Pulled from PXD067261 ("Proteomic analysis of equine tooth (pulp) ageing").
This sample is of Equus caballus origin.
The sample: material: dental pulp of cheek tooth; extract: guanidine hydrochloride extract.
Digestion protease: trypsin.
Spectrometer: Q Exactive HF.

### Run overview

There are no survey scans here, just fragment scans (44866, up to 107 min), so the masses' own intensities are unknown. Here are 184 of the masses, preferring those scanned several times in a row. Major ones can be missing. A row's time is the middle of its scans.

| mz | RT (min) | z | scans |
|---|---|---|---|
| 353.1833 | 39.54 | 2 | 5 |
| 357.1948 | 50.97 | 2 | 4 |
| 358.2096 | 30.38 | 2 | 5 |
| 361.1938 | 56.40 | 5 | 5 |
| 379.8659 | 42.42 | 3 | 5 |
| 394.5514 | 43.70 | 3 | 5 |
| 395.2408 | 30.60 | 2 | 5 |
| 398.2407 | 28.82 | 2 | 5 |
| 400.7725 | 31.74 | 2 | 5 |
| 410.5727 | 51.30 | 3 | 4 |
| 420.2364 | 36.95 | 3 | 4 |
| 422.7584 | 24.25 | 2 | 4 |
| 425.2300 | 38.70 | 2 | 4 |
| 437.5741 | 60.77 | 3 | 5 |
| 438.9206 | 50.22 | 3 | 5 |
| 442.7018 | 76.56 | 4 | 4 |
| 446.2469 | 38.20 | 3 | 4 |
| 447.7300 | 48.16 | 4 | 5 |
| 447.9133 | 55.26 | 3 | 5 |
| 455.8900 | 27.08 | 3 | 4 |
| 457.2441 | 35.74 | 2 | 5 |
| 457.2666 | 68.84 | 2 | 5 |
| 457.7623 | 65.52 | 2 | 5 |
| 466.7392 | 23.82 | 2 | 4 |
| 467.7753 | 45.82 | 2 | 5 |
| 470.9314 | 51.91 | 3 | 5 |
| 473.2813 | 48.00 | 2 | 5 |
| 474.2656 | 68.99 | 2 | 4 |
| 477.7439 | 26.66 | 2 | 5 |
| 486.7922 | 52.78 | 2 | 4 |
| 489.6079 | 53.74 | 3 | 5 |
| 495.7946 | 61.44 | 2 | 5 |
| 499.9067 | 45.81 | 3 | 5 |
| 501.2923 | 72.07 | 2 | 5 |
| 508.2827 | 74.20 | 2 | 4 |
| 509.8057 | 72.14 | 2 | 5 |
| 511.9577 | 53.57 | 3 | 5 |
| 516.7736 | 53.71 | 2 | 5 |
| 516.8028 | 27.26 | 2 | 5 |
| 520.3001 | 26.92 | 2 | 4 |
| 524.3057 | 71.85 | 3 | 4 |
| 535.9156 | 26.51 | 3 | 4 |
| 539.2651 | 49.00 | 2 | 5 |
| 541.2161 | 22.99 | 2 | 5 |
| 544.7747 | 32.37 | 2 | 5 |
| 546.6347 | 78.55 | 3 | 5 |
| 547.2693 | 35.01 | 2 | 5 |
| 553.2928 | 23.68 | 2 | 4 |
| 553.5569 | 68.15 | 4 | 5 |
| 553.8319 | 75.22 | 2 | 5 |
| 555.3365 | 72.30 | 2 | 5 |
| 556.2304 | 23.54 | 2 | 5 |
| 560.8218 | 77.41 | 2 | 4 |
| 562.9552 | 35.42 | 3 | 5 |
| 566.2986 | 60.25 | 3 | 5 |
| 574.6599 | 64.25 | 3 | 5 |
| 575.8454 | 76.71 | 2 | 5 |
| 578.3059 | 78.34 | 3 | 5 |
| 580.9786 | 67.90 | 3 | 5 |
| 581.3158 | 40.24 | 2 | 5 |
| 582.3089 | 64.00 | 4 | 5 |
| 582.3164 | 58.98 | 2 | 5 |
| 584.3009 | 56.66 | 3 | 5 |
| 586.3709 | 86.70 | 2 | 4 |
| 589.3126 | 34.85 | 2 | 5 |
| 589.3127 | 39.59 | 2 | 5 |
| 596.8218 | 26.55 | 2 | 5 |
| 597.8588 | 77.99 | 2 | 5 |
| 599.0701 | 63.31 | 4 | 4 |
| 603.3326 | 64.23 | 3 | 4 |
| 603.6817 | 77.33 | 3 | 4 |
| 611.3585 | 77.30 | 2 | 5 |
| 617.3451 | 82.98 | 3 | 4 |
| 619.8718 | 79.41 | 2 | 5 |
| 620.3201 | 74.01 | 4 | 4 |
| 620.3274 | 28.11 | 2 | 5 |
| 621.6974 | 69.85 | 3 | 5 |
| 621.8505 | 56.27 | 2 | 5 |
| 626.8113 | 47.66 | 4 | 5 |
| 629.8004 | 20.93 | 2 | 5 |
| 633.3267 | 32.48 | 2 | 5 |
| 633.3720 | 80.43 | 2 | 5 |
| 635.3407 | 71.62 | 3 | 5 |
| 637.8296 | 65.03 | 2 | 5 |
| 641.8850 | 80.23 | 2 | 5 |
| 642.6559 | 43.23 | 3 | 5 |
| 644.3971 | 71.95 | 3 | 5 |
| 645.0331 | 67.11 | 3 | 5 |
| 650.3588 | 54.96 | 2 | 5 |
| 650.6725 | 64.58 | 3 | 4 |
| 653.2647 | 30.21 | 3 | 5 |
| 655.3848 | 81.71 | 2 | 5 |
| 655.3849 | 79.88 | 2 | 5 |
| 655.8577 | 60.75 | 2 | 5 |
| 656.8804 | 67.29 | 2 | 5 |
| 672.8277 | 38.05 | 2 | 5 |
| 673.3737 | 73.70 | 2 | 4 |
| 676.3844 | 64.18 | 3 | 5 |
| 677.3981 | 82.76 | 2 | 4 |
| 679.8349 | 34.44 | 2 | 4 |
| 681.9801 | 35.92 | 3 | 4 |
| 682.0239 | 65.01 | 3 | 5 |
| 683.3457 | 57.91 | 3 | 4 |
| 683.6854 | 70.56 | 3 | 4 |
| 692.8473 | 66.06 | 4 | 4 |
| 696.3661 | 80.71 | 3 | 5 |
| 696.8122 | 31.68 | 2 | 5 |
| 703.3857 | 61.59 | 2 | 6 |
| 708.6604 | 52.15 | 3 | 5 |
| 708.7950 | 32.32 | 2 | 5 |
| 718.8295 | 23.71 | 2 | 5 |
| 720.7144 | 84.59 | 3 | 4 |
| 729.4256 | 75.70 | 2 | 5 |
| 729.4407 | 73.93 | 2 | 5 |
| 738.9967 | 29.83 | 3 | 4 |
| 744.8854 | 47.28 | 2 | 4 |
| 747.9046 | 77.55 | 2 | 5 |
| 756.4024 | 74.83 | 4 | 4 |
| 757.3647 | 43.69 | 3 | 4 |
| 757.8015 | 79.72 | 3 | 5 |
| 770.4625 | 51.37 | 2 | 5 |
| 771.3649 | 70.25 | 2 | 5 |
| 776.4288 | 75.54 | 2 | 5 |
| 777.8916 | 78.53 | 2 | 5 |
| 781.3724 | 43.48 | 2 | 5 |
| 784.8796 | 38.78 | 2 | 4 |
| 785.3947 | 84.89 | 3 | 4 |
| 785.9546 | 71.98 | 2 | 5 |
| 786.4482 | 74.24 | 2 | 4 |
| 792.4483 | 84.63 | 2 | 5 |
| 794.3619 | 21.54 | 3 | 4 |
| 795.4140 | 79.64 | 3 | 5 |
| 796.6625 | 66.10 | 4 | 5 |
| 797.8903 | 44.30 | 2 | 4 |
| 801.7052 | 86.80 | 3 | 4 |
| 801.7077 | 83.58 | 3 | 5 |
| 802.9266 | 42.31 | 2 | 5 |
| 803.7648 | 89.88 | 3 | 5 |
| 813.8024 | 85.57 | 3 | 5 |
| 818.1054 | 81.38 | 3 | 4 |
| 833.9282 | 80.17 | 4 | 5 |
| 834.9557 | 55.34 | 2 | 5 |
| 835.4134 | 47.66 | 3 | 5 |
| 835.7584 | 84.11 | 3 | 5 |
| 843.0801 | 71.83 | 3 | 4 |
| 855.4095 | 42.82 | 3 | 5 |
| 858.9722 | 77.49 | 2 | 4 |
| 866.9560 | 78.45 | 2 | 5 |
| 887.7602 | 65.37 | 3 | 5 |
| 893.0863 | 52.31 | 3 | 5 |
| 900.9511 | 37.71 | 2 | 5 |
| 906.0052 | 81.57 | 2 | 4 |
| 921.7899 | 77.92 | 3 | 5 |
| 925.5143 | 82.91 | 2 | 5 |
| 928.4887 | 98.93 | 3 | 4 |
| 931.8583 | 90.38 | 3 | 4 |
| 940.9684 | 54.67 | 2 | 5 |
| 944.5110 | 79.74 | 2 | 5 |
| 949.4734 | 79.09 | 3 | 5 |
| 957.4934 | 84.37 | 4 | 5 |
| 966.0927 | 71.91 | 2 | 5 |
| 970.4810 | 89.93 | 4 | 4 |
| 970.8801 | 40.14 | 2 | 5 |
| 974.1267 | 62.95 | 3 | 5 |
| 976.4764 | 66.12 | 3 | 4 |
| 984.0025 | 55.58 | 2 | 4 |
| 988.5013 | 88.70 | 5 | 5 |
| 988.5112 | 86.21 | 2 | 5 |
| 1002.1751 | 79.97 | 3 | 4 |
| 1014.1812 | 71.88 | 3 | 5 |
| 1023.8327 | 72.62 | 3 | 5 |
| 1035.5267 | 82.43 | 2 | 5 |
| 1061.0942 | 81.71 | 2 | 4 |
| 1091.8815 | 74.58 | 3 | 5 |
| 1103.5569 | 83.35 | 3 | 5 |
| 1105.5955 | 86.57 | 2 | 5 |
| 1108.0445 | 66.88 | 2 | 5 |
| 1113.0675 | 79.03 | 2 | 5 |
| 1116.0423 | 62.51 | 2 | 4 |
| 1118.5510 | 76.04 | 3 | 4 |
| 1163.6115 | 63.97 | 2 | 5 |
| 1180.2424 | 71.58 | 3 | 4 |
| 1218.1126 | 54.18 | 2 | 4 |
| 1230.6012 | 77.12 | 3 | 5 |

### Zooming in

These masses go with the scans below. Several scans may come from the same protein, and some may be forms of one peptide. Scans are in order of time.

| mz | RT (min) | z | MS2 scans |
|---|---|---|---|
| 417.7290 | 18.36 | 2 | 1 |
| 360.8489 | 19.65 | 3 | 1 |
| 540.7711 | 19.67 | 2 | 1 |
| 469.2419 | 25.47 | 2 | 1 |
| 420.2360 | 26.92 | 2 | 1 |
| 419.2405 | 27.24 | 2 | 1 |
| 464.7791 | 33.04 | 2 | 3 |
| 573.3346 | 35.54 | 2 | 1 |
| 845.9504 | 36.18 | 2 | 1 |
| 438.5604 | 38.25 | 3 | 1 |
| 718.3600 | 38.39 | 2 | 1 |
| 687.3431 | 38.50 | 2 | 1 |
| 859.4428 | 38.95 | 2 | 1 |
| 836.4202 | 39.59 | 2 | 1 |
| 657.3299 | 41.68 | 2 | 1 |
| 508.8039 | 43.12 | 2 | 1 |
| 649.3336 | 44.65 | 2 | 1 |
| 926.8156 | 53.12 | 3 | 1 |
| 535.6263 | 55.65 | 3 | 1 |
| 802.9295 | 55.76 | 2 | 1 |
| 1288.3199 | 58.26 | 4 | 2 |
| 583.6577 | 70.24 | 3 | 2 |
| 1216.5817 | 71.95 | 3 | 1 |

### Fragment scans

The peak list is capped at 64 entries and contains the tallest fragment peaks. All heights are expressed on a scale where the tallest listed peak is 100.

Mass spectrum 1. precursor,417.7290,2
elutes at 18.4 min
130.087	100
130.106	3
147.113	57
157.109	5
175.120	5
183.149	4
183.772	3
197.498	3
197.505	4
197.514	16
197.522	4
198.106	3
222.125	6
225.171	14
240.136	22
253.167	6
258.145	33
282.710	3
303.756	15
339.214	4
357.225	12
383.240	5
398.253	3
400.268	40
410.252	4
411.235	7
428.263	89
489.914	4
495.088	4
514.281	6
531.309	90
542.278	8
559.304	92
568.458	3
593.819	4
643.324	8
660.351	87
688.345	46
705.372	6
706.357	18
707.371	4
Ions assigned:
- 130.087: y1-NH3
- 559.304: b5
- 531.309: a5
- 428.263: b4
- 660.351: a6
- 147.113: y1
- 688.345: b6
- 400.268: a4
- 258.145: y2-H2O
- 357.225: b3
- 542.278: b5-NH3
- 411.235: b4-NH3
- 253.167: b2-NH3
- 410.252: b4-H2O
- 339.214: b3-H2O
Likeliest peptide: RLSAMEK, 95%
Source protein: Myelin protein P0 (MPZ, Q6WEB5)

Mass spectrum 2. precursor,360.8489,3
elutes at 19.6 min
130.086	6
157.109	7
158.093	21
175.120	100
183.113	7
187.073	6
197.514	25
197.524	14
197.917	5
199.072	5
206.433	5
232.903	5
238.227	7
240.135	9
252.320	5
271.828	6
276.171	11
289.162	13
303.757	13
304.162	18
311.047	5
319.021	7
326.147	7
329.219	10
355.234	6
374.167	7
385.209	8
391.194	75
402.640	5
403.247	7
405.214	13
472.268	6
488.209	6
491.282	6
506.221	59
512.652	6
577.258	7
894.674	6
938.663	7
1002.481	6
Ions assigned:
- 175.120: y1
- 391.194: y3
- 506.221: y4
- 158.093: y1-NH3
- 304.162: y2
- 405.214: b3
- 276.171: b2
- 374.167: y3-NH3
- 577.258: y5
- 157.109: y1-H2O
- 488.209: y4-H2O
- 187.073: internal AD
Likeliest peptide: FKEVADSER, 99%
Source protein: Cytoskeleton associated protein 4 (CKAP4, F6VUR4)

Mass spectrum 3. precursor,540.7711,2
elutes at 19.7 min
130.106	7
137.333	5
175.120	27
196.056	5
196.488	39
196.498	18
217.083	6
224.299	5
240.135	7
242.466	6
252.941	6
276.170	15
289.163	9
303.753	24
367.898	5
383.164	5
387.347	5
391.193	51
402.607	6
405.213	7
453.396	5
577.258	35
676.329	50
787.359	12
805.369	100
Same neutral mass as scan 2, at another charge and at about the same time. The peaks in common include that scan's b2, b3, y1, y3 and y5.
Ions assigned:
- 805.369: y7
- 391.193: y3
- 676.329: y6
- 577.258: y5
- 175.120: y1
- 276.170: b2
- 787.359: y7-H2O
- 405.213: b3
- 217.083: internal SE
Likeliest peptide: FKEVADSER, 99%
Source protein: Cytoskeleton associated protein 4 (CKAP4, F6VUR4)

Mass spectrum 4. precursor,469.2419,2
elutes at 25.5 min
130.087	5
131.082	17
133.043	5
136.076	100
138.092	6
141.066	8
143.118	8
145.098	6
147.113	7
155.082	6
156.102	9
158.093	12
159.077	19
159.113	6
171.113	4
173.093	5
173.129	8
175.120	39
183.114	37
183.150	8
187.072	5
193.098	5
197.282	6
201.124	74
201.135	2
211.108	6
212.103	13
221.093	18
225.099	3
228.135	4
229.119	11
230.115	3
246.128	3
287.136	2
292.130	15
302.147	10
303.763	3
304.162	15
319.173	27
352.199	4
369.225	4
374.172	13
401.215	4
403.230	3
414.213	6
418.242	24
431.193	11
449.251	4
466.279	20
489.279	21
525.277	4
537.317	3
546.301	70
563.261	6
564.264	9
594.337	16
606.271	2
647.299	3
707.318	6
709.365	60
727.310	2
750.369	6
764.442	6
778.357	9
Ions assigned:
- 136.076: imm(Y)
- 201.124: a2
- 546.301: y6
- 709.365: y7
- 175.120: y1
- 319.173: y3
- 418.242: y4
- 489.279: y5
- 221.093: internal YG
- 292.130: internal YGA
- 374.172: b3-H2O
- 158.093: y1-NH3
- 431.193: b4-H2O
- 229.119: b2
- 302.147: y3-NH3
- 143.118: internal AV-CO
- 211.108: b2-H2O
- 193.098: internal YG-CO
- 401.215: y4-NH3
- 171.113: internal AV
- 228.135: internal GAV
Likeliest peptide: EVYGAVGSR, 99%
Source protein: Myelin protein P0 (MPZ, Q6WEB5)

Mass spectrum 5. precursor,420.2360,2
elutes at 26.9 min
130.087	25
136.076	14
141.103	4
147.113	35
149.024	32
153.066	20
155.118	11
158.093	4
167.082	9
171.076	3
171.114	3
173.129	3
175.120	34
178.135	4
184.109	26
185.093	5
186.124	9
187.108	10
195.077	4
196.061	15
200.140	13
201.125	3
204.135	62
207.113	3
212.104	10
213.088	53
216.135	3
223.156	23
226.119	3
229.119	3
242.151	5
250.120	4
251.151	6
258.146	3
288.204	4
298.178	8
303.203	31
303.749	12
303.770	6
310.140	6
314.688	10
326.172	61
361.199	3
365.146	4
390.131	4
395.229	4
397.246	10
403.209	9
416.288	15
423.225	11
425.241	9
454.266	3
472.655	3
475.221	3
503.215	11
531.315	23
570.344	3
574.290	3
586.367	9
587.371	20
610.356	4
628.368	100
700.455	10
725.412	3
Ions assigned:
- 628.368: y6
- 204.135: y2
- 326.172: internal PDI
- 213.088: internal PD
- 147.113: y1
- 303.203: y3
- 184.109: a2
- 130.087: y1-NH3
- 531.315: y5
- 416.288: y4
- 423.225: internal PPDI
- 314.688: y6(2+)
- 187.108: y2-NH3
- 212.104: b2
- 425.241: internal PDIV
- 186.124: y2-H2O
- 310.140: internal PPD
- 185.093: internal PD-CO
- 610.356: y6-H2O
- 195.077: b2-NH3
- 201.125: internal DI-CO
- 229.119: internal DI
Likeliest peptide: NPPDIVGK, 99%
Source protein: Myelin protein P0 (MPZ, Q6WEB5)

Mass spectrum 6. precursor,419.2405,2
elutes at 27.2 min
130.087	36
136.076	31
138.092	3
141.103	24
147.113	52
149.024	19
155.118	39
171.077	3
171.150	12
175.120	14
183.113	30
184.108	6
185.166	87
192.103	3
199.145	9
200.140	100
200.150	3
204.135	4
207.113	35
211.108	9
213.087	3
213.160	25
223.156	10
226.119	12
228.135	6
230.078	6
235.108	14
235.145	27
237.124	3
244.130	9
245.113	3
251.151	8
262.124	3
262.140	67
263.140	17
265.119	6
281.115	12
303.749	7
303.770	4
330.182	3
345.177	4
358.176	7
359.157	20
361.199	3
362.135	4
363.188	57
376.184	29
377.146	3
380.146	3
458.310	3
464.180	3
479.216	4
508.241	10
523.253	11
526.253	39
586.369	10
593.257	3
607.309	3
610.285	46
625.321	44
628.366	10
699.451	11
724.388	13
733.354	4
Ions assigned:
- 185.166: a2
- 262.140: y2
- 363.188: y3
- 147.113: y1
- 625.321: y5
- 526.253: y4
- 130.087: y1-NH3
- 136.076: imm(Y)
- 235.145: internal VY-CO
- 213.160: b2
- 263.140: internal VY
- 724.388: y6
- 171.150: internal VV-CO
- 508.241: y4-H2O
- 244.130: y2-H2O
- 199.145: internal VV
- 265.119: internal YT
- 345.177: y3-H2O
- 479.216: internal VYTD
- 362.135: internal YTD-H2O
- 237.124: internal YT-CO
- 380.146: internal YTD
- 607.309: y5-H2O
- 200.150: internal VV iso1
- 245.113: y2-NH3
Likeliest peptide: IVVYTDK, 99%
Source protein: Myelin protein P0 (MPZ, Q6WEB5)

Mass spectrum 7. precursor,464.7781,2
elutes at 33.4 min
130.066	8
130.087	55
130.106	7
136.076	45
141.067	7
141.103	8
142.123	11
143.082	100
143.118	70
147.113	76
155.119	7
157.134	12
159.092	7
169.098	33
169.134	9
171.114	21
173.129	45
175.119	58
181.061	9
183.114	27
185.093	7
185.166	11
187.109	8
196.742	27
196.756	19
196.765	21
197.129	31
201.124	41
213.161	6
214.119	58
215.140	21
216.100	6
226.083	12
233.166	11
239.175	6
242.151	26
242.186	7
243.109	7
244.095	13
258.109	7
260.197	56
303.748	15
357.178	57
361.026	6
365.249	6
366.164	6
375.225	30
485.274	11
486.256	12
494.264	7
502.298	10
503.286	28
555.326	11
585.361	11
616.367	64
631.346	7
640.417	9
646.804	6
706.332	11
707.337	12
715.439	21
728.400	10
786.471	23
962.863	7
Ions assigned:
- 143.082: b2
- 147.113: y1
- 616.367: y5
- 214.119: b3
- 357.178: internal IQD
- 260.197: y2
- 130.087: y1-NH3
- 375.225: y3
- 503.286: y4
- 242.151: internal AAV
- 786.471: y7
- 715.439: y6
- 486.256: y4-NH3
- 485.274: y4-H2O
- 242.186: y2-H2O
Likeliest peptide: AAAVIQDLK, 99%
Source protein: Early endosome antigen 1 (EEA1, A0A3Q2IC79)

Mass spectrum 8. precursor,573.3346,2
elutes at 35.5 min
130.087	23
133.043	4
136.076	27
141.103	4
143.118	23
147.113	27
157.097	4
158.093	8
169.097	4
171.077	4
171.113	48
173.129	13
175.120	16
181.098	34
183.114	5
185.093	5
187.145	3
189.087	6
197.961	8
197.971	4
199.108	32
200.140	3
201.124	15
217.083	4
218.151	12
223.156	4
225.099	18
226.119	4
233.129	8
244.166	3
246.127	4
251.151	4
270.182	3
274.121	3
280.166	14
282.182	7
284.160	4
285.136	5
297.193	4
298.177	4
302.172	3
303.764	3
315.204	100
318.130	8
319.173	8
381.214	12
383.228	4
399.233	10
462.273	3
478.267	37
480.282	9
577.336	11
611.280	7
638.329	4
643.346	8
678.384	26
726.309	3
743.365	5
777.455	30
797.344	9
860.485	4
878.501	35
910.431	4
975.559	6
Ions assigned:
- 315.204: y3
- 171.113: b2
- 478.267: y4
- 878.501: y8
- 181.098: internal PT-H2O
- 199.108: internal PT
- 777.455: y7
- 136.076: imm(Y)
- 147.113: y1
- 678.384: y6
- 143.118: a2
- 130.087: y1-NH3
- 201.124: y2-NH3
- 218.151: y2
- 577.336: y5
- 975.559: y9
- 284.160: internal TVT-H2O
- 297.193: y3-H2O
- 860.485: y8-H2O
- 169.097: internal AP
- 298.177: y3-NH3
- 141.103: internal AP-CO
- 200.140: y2-H2O
- 302.172: internal TVT
Likeliest peptide: VAPTVTVYPAK, 99%
Source protein: MHC class II antigen (Eqca-DRB2, K9MC52)

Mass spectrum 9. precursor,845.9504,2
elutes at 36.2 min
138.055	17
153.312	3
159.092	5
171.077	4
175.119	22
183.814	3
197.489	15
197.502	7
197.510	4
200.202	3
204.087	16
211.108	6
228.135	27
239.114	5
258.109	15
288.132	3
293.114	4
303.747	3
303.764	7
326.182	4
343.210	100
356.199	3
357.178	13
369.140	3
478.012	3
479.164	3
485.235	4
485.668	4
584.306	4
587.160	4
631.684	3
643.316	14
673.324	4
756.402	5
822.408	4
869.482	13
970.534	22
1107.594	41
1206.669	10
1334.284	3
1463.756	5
Ions assigned:
- 343.210: y3
- 1107.594: y10
- 228.135: b2
- 175.119: y1
- 970.534: y9
- 258.109: internal QE
- 643.316: y6
- 357.178: b3
- 869.482: y8
- 1206.669: y11
- 211.108: b2-NH3
- 756.402: y7
- 239.114: internal HT
- 1463.756: y13
- 326.182: y3-NH3
- 822.408: b7
- 485.235: b4
- 584.306: b5
Likeliest peptide: VQEQVHTLLGQDPAR, 99%
Source protein: Cytoskeleton associated protein 4 (CKAP4, F6VUR4)

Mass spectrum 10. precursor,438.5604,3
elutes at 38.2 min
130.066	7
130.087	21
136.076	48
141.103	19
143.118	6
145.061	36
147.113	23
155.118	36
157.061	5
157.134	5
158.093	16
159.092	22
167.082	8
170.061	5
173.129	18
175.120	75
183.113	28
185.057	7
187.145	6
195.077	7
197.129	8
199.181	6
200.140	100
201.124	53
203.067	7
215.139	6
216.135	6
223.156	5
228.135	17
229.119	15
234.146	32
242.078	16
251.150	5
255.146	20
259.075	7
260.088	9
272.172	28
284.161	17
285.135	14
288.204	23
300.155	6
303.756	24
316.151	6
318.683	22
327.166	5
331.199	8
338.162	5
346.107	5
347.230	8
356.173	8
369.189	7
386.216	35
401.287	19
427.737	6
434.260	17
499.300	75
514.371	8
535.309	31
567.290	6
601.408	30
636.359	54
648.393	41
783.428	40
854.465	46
Ions assigned:
- 175.120: y1
- 499.300: y4
- 636.359: y5
- 854.465: y7
- 783.428: y6
- 145.061: b2
- 386.216: y3
- 272.172: y2
- 318.683: y5(2+)
- 255.146: y2-NH3
- 158.093: y1-NH3
- 242.078: internal GSD-H2O
- 260.088: internal GSD
- 356.173: internal AFH
- 369.189: y3-NH3
- 427.737: y7(2+)
- 300.155: internal DIA
- 316.151: internal SDI
Likeliest peptide: SGSDIAFHLNPR, 99%
Source protein: Galectin (LOC100058771, F6VTF3)

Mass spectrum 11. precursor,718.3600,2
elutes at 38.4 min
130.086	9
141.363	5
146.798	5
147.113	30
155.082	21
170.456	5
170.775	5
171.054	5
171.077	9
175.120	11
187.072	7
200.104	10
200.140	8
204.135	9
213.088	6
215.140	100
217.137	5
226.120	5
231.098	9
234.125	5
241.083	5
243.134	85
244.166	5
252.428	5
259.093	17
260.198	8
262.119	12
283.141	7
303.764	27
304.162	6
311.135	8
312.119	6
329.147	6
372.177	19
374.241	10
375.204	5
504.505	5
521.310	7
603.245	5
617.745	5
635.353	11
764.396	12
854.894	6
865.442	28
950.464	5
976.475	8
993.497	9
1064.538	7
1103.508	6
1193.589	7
Ions assigned:
- 215.140: a2
- 243.134: b2
- 147.113: y1
- 865.442: y7
- 372.177: b3
- 259.093: internal EE
- 764.396: y6
- 262.119: internal NF
- 635.353: y5
- 200.104: internal AQ
- 374.241: y3
- 993.497: y8
- 130.086: y1-NH3
- 231.098: internal TE
- 311.135: internal EAQ-H2O
- 976.475: y8-NH3
- 260.198: y2
- 521.310: y4
- 1193.589: y10
- 1064.538: y9
- 213.088: internal TE-H2O
- 329.147: internal EAQ
- 375.204: internal FNI
- 234.125: internal NF-CO
- 241.083: internal EE-H2O
Likeliest peptide: LEEAQTENFNIK, 99%
Source protein: Early endosome antigen 1 (EEA1, A0A3Q2IC79)

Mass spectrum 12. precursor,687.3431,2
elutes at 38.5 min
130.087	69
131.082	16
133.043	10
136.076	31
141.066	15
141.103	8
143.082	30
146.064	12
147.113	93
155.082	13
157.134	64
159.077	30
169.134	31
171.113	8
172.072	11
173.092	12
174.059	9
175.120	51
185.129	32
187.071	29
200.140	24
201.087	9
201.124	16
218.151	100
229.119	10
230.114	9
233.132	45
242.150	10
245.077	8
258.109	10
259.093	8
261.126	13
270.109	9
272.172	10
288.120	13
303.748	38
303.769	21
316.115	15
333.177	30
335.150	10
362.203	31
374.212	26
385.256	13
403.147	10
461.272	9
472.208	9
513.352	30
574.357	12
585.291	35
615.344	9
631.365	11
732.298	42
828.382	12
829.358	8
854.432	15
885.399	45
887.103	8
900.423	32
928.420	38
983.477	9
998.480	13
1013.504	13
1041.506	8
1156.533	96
Ions assigned:
- 218.151: y2
- 1156.533: b10
- 147.113: y1
- 130.087: y1-NH3
- 732.298: b6
- 928.420: b8
- 900.423: a8
- 333.177: y3
- 200.140: y2-H2O
- 201.124: y2-NH3
- 146.064: a1
- 174.059: b1
- 829.358: b7
- 1041.506: b9
Likeliest peptide: (ac)-MEGSREPVLDAK, 99%
Source protein: COMM domain-containing protein 6 (A0A9L0SHJ2)
Likely interfering peptide: AATGEEVSAEDLGGADLHC(cam)R (3+, m/z 686.65): b2 143.082, y1 175.120, y2 335.150, y3 472.208, y4 585.291, y7 828.382, y8 885.399, y9 998.480

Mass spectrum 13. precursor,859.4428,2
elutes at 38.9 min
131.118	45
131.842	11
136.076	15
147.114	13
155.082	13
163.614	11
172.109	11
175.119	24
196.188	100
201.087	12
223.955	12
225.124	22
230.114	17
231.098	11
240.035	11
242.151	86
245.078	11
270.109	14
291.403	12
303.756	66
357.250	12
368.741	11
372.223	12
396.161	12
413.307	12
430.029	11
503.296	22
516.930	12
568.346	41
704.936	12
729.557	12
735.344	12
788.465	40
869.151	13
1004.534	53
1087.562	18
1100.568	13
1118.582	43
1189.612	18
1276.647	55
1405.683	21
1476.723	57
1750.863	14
Ions assigned:
- 242.151: b2
- 1476.723: y14
- 1276.647: y12
- 1004.534: y9
- 1118.582: y10
- 788.465: y7
- 175.119: y1
- 225.124: b2-NH3
- 503.296: y4
- 1405.683: y13
- 1189.612: y11
- 1100.568: y10-H2O
- 201.087: internal AE
Likeliest peptide: LQAESANSEATISQLR, 99%
Source protein: Early endosome antigen 1 (EEA1, A0A3Q2IC79)
Likely interfering peptide: REQGYTPSGTGNQNPAGMYPVAGPK (3+, m/z 859.75): y1 147.114, y4 372.223, y6 568.346, b6 735.344, y11 1087.562

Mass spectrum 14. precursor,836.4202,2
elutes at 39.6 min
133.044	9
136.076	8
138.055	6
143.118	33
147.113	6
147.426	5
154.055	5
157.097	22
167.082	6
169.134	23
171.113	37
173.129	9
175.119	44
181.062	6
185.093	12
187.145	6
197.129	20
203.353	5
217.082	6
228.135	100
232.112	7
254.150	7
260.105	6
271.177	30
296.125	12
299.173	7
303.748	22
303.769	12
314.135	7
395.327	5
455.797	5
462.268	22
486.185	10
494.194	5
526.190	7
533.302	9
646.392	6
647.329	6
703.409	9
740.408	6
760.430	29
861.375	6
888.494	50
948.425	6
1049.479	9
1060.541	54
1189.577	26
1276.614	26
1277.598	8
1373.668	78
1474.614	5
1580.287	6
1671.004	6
Ions assigned:
- 228.135: b3
- 1373.668: y14
- 1060.541: y11
- 888.494: y9
- 175.119: y1
- 171.113: b2
- 143.118: a2
- 271.177: a4
- 760.430: y8
- 1276.614: y13
- 1189.577: y12
- 157.097: internal PS-CO
- 462.268: y4
- 185.093: internal PS
- 296.125: internal PSE-H2O
- 486.185: internal PSEGD
- 703.409: y7
- 533.302: y5
- 314.135: internal PSE
- 299.173: b4
- 167.082: internal PS-H2O
- 646.392: y6
- 217.082: internal SE
Likeliest peptide: GLGAPSEGDQGGLASTVR, 99%
Source protein: Cytoskeleton associated protein 4 (CKAP4, F6VUR4)

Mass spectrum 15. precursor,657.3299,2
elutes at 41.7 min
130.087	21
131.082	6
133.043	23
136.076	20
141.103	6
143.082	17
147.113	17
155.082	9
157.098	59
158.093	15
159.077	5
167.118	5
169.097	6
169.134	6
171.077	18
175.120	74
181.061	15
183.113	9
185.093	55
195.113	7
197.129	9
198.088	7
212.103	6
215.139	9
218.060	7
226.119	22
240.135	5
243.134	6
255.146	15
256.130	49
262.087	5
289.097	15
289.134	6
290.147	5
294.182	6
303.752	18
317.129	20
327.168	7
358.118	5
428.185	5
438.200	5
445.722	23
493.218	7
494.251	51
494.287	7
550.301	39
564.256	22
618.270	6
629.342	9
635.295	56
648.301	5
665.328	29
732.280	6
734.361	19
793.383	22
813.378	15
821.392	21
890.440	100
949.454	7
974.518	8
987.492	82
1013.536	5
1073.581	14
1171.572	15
Ions assigned:
- 890.440: y7
- 987.492: y8
- 175.120: y1
- 157.098: internal AP(ox)-CO
- 185.093: internal AP(ox)
- 494.251: y8(2+)
- 256.130: b3
- 550.301: y4
- 665.328: y5
- 445.722: y7(2+)
- 793.383: y6
- 226.119: internal PQ
- 143.082: b2
- 1171.572: y10
- 158.093: y1-NH3
- 195.113: internal PP
- 327.168: b4
- 141.103: internal AP-CO
- 169.097: internal AP
- 167.118: internal PP-CO
- 290.147: y2
- 438.200: internal PPQD
- 648.301: y5-NH3
Likeliest peptide: AAP(ox)APPQDFLDR, 75%
Source protein: Cytoskeleton associated protein 4 (CKAP4, F6VUR4), if the peptide is right

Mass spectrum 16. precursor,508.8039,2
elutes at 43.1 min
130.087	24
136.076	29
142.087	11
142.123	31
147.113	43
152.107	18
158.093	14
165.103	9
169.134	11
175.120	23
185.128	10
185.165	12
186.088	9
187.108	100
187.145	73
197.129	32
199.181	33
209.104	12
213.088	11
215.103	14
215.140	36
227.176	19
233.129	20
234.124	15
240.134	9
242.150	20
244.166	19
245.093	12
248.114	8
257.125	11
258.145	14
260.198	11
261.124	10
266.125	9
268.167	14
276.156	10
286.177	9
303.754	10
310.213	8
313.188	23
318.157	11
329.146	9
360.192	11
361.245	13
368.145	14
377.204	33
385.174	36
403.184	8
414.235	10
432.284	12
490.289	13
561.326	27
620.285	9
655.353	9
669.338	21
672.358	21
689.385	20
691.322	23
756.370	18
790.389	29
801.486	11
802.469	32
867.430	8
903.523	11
Ions assigned:
- 187.145: a2
- 147.113: y1
- 215.140: b2
- 377.204: y3
- 802.469: y7
- 197.129: b2-H2O
- 561.326: y5
- 130.087: y1-NH3
- 313.188: internal LQA
- 672.358: y6-NH3
- 689.385: y6
- 268.167: internal ALT-H2O
- 258.145: y2-H2O
- 490.289: y4
- 903.523: y8
- 276.156: y2
- 414.235: internal TLQA
- 286.177: internal ALT
- 310.213: b3-H2O
Likeliest peptide: LTLQALTEK, 99%
Source protein: Cytoskeleton associated protein 4 (CKAP4, F6VUR4)

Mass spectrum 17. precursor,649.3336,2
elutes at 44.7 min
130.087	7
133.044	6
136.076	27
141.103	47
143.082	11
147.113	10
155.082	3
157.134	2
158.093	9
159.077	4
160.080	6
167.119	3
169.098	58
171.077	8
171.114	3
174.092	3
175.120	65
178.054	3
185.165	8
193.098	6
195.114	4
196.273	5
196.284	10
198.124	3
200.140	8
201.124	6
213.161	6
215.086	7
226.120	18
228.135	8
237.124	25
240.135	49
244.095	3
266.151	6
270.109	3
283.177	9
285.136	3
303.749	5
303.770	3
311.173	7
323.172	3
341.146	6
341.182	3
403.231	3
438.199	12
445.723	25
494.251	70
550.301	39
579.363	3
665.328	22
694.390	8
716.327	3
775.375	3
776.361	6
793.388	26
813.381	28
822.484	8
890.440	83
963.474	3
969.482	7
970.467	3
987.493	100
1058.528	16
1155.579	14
Ions assigned:
- 987.493: y8
- 890.440: y7
- 494.251: y8(2+)
- 175.120: y1
- 169.098: internal AP
- 240.135: b3
- 141.103: internal AP-CO
- 550.301: y4
- 793.388: y6
- 445.723: y7(2+)
- 665.328: y5
- 226.120: internal PQ
- 1058.528: y9
- 1155.579: y10
- 438.199: internal PPQD
- 143.082: b2
- 158.093: y1-NH3
- 283.177: a4
- 311.173: b4
- 969.482: y8-H2O
- 776.361: y6-NH3
- 341.146: internal PQD
- 266.151: internal PAP
- 195.114: internal PP
- 167.119: internal PP-CO
- 970.467: y8-NH3
- 403.231: y3
- 244.095: internal QD
- 716.327: internal PQDFLD
- 323.172: internal PPQ
- 775.375: y6-H2O
- 198.124: internal PQ-CO
Likeliest peptide: AAPAPPQDFLDR, 99%
Source protein: Cytoskeleton associated protein 4 (CKAP4, F6VUR4)

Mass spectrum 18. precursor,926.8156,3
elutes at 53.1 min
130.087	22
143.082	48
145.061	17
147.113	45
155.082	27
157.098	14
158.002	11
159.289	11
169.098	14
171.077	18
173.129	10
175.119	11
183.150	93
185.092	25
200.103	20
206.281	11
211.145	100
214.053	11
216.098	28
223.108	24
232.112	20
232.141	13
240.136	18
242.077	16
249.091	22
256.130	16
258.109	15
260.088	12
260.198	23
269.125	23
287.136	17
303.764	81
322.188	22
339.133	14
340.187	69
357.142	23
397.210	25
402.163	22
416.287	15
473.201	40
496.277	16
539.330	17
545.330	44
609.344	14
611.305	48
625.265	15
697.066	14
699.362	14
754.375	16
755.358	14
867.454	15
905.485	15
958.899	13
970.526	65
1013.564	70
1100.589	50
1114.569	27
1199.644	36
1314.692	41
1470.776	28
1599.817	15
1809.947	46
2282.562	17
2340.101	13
Ions assigned:
- 1013.564: y9
- 340.187: internal PLE
- 1100.589: y10
- 143.082: b2
- 611.305: internal PLEGVD
- 1809.947: y17
- 147.113: y1
- 545.330: y5
- 1314.692: y12
- 473.201: b6
- 1470.776: y14
- 216.098: internal SGA
- 397.210: internal PLEG
- 269.125: internal AQS-H2O
- 260.198: y2
- 402.163: b5
- 130.087: y1-NH3
- 287.136: internal AQS
- 256.130: internal SAP
- 496.277: internal PLEGV
- 242.077: internal DSG-H2O
- 258.109: b3
- 905.485: y17(2+)
- 1599.817: y15
- 416.287: y4
- 260.088: internal DSG
Likeliest peptide: AADSGAQSAPLPLEGVDVSPKQDEGVLK, 99%
Source protein: peptidylprolyl isomerase (FKBP4, A0A3Q2HX27)

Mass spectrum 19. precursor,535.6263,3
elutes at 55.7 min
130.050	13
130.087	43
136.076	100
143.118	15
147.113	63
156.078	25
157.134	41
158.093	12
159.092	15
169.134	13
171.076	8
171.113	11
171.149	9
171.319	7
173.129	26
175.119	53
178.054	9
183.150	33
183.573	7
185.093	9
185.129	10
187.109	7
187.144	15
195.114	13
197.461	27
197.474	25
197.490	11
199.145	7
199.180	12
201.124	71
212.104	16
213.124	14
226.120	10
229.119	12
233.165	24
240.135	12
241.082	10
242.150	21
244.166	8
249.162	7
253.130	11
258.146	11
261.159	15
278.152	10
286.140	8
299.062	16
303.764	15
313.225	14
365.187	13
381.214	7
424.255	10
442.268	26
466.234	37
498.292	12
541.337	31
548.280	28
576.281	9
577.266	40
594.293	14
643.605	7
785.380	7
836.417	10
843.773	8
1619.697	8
Ions assigned:
- 147.113: y1
- 130.087: y1-NH3
- 157.134: a2
- 577.266: y5-NH3
- 466.234: y4
- 541.337: b5
- 442.268: b4
- 313.225: b3
- 213.124: b4-NH3(2+)
- 594.293: y5
- 365.187: y3
- 185.129: b2
- 424.255: b4-H2O
- 836.417: y7
- 278.152: y2
- 576.281: y5-H2O
Likeliest peptide: ALKEVVEEIQTSMK, 99%
Source protein: Cytoskeleton associated protein 4 (CKAP4, F6VUR4)

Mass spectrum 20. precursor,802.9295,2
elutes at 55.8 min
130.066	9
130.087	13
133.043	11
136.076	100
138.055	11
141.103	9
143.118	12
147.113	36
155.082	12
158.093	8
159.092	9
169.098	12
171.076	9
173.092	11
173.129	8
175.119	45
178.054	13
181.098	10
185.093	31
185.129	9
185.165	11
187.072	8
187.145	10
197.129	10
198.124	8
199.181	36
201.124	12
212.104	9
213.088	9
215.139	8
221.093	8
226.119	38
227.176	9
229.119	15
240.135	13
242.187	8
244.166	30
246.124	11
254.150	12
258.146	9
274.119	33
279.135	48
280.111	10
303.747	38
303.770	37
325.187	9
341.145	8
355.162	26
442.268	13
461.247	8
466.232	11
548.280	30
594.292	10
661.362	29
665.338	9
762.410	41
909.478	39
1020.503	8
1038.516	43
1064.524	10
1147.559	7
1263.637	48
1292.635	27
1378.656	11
The same neutral mass as scan 19, at another charge and at about the same time. Recurring here: that scan's b2, b4, y1, y4 and y5.
Ions assigned:
- 147.113: y1
- 1292.635: y11
- 130.087: y1-NH3
- 442.268: b4
- 466.232: y4
- 1064.524: y9
- 594.292: y5
- 185.129: b2
Likeliest peptide: ALKEVVEEIQTSMK, 90%
Source protein: Cytoskeleton associated protein 4 (CKAP4, F6VUR4)

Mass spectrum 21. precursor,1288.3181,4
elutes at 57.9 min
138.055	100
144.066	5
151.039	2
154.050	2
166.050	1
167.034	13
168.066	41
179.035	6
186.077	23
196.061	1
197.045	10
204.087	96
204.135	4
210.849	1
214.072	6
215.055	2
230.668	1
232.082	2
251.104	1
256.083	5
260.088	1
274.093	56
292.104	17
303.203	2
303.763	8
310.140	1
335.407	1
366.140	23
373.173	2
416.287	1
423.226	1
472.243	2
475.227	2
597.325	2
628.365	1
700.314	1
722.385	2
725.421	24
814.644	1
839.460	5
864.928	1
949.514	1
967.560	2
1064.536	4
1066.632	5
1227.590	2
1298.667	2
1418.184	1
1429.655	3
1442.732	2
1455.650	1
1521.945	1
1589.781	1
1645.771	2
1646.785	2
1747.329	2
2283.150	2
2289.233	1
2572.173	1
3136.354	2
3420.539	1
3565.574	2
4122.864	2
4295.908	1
Ions assigned:
- 138.055: HexNAc fragment oxonium
- 204.087: HexNAc oxonium
- 168.066: HexNAc-2H2O oxonium
- 725.421: y7
- 186.077: HexNAc-H2O oxonium
- 366.140: HexHexNAc oxonium
- 839.460: y8
- 144.066: HexNAc fragment oxonium
- 1066.632: y10
- 1064.536: b10
- 204.135: y2
- 1429.655: b13
- 1747.329: Y1(2+)
- 967.560: y9
- 1442.732: y13
- 472.243: b5
- 303.203: y3
- 722.385: b7
- 1645.771: Y0(2+)
- 373.173: b4
- 1227.590: b11
- 416.287: y4
- 949.514: b9
- 260.088: b3
- 423.226: internal PPDI
- 251.104: internal YS
- 310.140: internal PPD
- 628.365: y6
- 1589.781: y14
Likeliest peptide: DGSIVIHNLDYSDNGTFTC(cam)DVKNPPDIVGK plus an N-glycan near 1858 Da; its composition is open, taking the precursor as the M+2 isotope peak, 90%
Source protein: Myelin protein P0 (MPZ, Q6WEB5)

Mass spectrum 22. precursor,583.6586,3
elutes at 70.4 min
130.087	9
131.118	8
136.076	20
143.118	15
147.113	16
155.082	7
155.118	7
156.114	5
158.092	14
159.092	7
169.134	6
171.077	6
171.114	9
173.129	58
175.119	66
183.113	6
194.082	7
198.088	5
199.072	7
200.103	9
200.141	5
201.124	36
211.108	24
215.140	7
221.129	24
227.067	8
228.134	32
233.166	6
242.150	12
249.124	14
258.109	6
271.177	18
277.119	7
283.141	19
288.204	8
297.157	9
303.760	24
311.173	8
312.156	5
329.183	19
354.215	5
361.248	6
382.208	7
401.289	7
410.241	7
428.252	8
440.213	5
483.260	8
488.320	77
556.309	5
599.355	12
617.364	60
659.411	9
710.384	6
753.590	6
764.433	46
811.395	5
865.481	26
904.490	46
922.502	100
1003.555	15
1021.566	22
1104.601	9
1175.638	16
Ions assigned:
- 922.502: y8
- 488.320: y4
- 175.119: y1
- 617.364: y5
- 173.129: internal SL-CO
- 904.490: y8-H2O
- 764.433: y6
- 201.124: internal SL
- 228.134: b2
- 865.481: y7
- 221.129: internal TF-CO
- 211.108: b2-NH3
- 1021.566: y9
- 329.183: internal QSL
- 271.177: y2-NH3
- 1175.638: y11-H2O
- 1003.555: y9-H2O
- 249.124: internal TF
- 158.092: y1-NH3
- 242.150: internal LQ
- 599.355: y5-H2O
- 1104.601: y10-H2O
- 200.103: internal QA
- 297.157: b3-H2O
- 311.173: internal QSL-H2O
- 288.204: y2
- 428.252: b4
- 401.289: y3
- 410.241: b4-H2O
- 277.119: internal FE
- 710.384: b7-H2O
- 183.113: internal SL-H2O
- 200.141: a2
- 556.309: b5
Likeliest peptide: VQSLQATVGTFESILR, 99%
Source protein: Cytoskeleton associated protein 4 (CKAP4, F6VUR4)

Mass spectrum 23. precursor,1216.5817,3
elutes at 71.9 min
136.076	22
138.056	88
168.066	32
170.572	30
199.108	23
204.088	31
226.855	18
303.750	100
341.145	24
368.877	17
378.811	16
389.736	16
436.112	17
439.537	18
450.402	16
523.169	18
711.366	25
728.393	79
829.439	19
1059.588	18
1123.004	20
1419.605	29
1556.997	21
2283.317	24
Ions assigned:
- 728.393: y6
- 1419.605: y12
- 711.366: b7
- 341.145: internal PEN
- 136.076: imm(Y)
- 829.439: y7
- 523.169: internal YDED
Likeliest peptide: LGPGEEKPWAIGTLLDTDGLYDEDAC(cam)TPENLQK via the M+2 peak, 60%
Source protein: sphingomyelin phosphodiesterase (SMPD3, F7CZB9), if the peptide is right

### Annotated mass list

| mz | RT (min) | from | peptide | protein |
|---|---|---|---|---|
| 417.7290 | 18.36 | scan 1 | RLSAMEK | MPZ |
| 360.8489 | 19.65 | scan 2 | FKEVADSER | CKAP4 |
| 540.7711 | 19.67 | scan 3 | FKEVADSER | CKAP4 |
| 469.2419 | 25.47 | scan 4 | EVYGAVGSR | MPZ |
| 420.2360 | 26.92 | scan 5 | NPPDIVGK | MPZ |
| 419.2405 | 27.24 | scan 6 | IVVYTDK | MPZ |
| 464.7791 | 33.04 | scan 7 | AAAVIQDLK | EEA1 |
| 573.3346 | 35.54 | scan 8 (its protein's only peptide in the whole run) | VAPTVTVYPAK | Eqca-DRB2 (rests on one peptide) |
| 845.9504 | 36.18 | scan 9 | VQEQVHTLLGQDPAR | CKAP4 |
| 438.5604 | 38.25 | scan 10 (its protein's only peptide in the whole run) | SGSDIAFHLNPR | Galectin (F6VTF3) (rests on one peptide) |
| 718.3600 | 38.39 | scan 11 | LEEAQTENFNIK | EEA1 |
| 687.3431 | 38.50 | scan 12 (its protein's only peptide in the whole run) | (ac)-MEGSREPVLDAK | COMM domain-containing protein 6 (A0A9L0SHJ2) (rests on one peptide) |
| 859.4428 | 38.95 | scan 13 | LQAESANSEATISQLR | EEA1 |
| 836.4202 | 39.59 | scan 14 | GLGAPSEGDQGGLASTVR | CKAP4 |
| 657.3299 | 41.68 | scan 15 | AAP(ox)APPQDFLDR (uncertain) | CKAP4, if the peptide is right |
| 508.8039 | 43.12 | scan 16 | LTLQALTEK | CKAP4 |
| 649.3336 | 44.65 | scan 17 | AAPAPPQDFLDR | CKAP4 |
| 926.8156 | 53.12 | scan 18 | AADSGAQSAPLPLEGVDVSPKQDEGVLK | FKBP4 |
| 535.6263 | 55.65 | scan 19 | ALKEVVEEIQTSMK | CKAP4 |
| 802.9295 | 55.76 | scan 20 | ALKEVVEEIQTSMK | CKAP4 |
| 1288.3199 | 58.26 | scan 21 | DGSIVIHNLDYSDNGTFTC(cam)DVKNPPDIVGK with an N-glycan of about 1858 Da, composition not settled, taking the precursor as the M+2 isotope peak | MPZ |
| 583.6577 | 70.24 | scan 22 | VQSLQATVGTFESILR | CKAP4 |
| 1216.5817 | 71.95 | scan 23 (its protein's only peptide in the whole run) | LGPGEEKPWAIGTLLDTDGLYDEDAC(cam)TPENLQK via the M+2 peak (uncertain) | SMPD3, if the peptide is right (rests on one peptide) |

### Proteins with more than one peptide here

- Scans 1, 4, 5, 6 and 21: 5 peptides of Myelin protein P0 (MPZ, Q6WEB5). These scans cover residues 30-45, 109-138 and 193-199 of its 248 residues.
- Scans 2, 3, 9, 14, 16, 17, 19, 20 and 22: 7 peptides of Cytoskeleton associated protein 4 (CKAP4, F6VUR4). These scans cover residues 145-160, 271-284, 321-338, 440-457 and 490-516 of its 586 residues. Scan 15 may belong here too.
- Scans 7, 11 and 13: 3 peptides of Early endosome antigen 1 (EEA1, A0A3Q2IC79). These scans cover residues 185-196, 244-252 and 299-314 of its 1452 residues.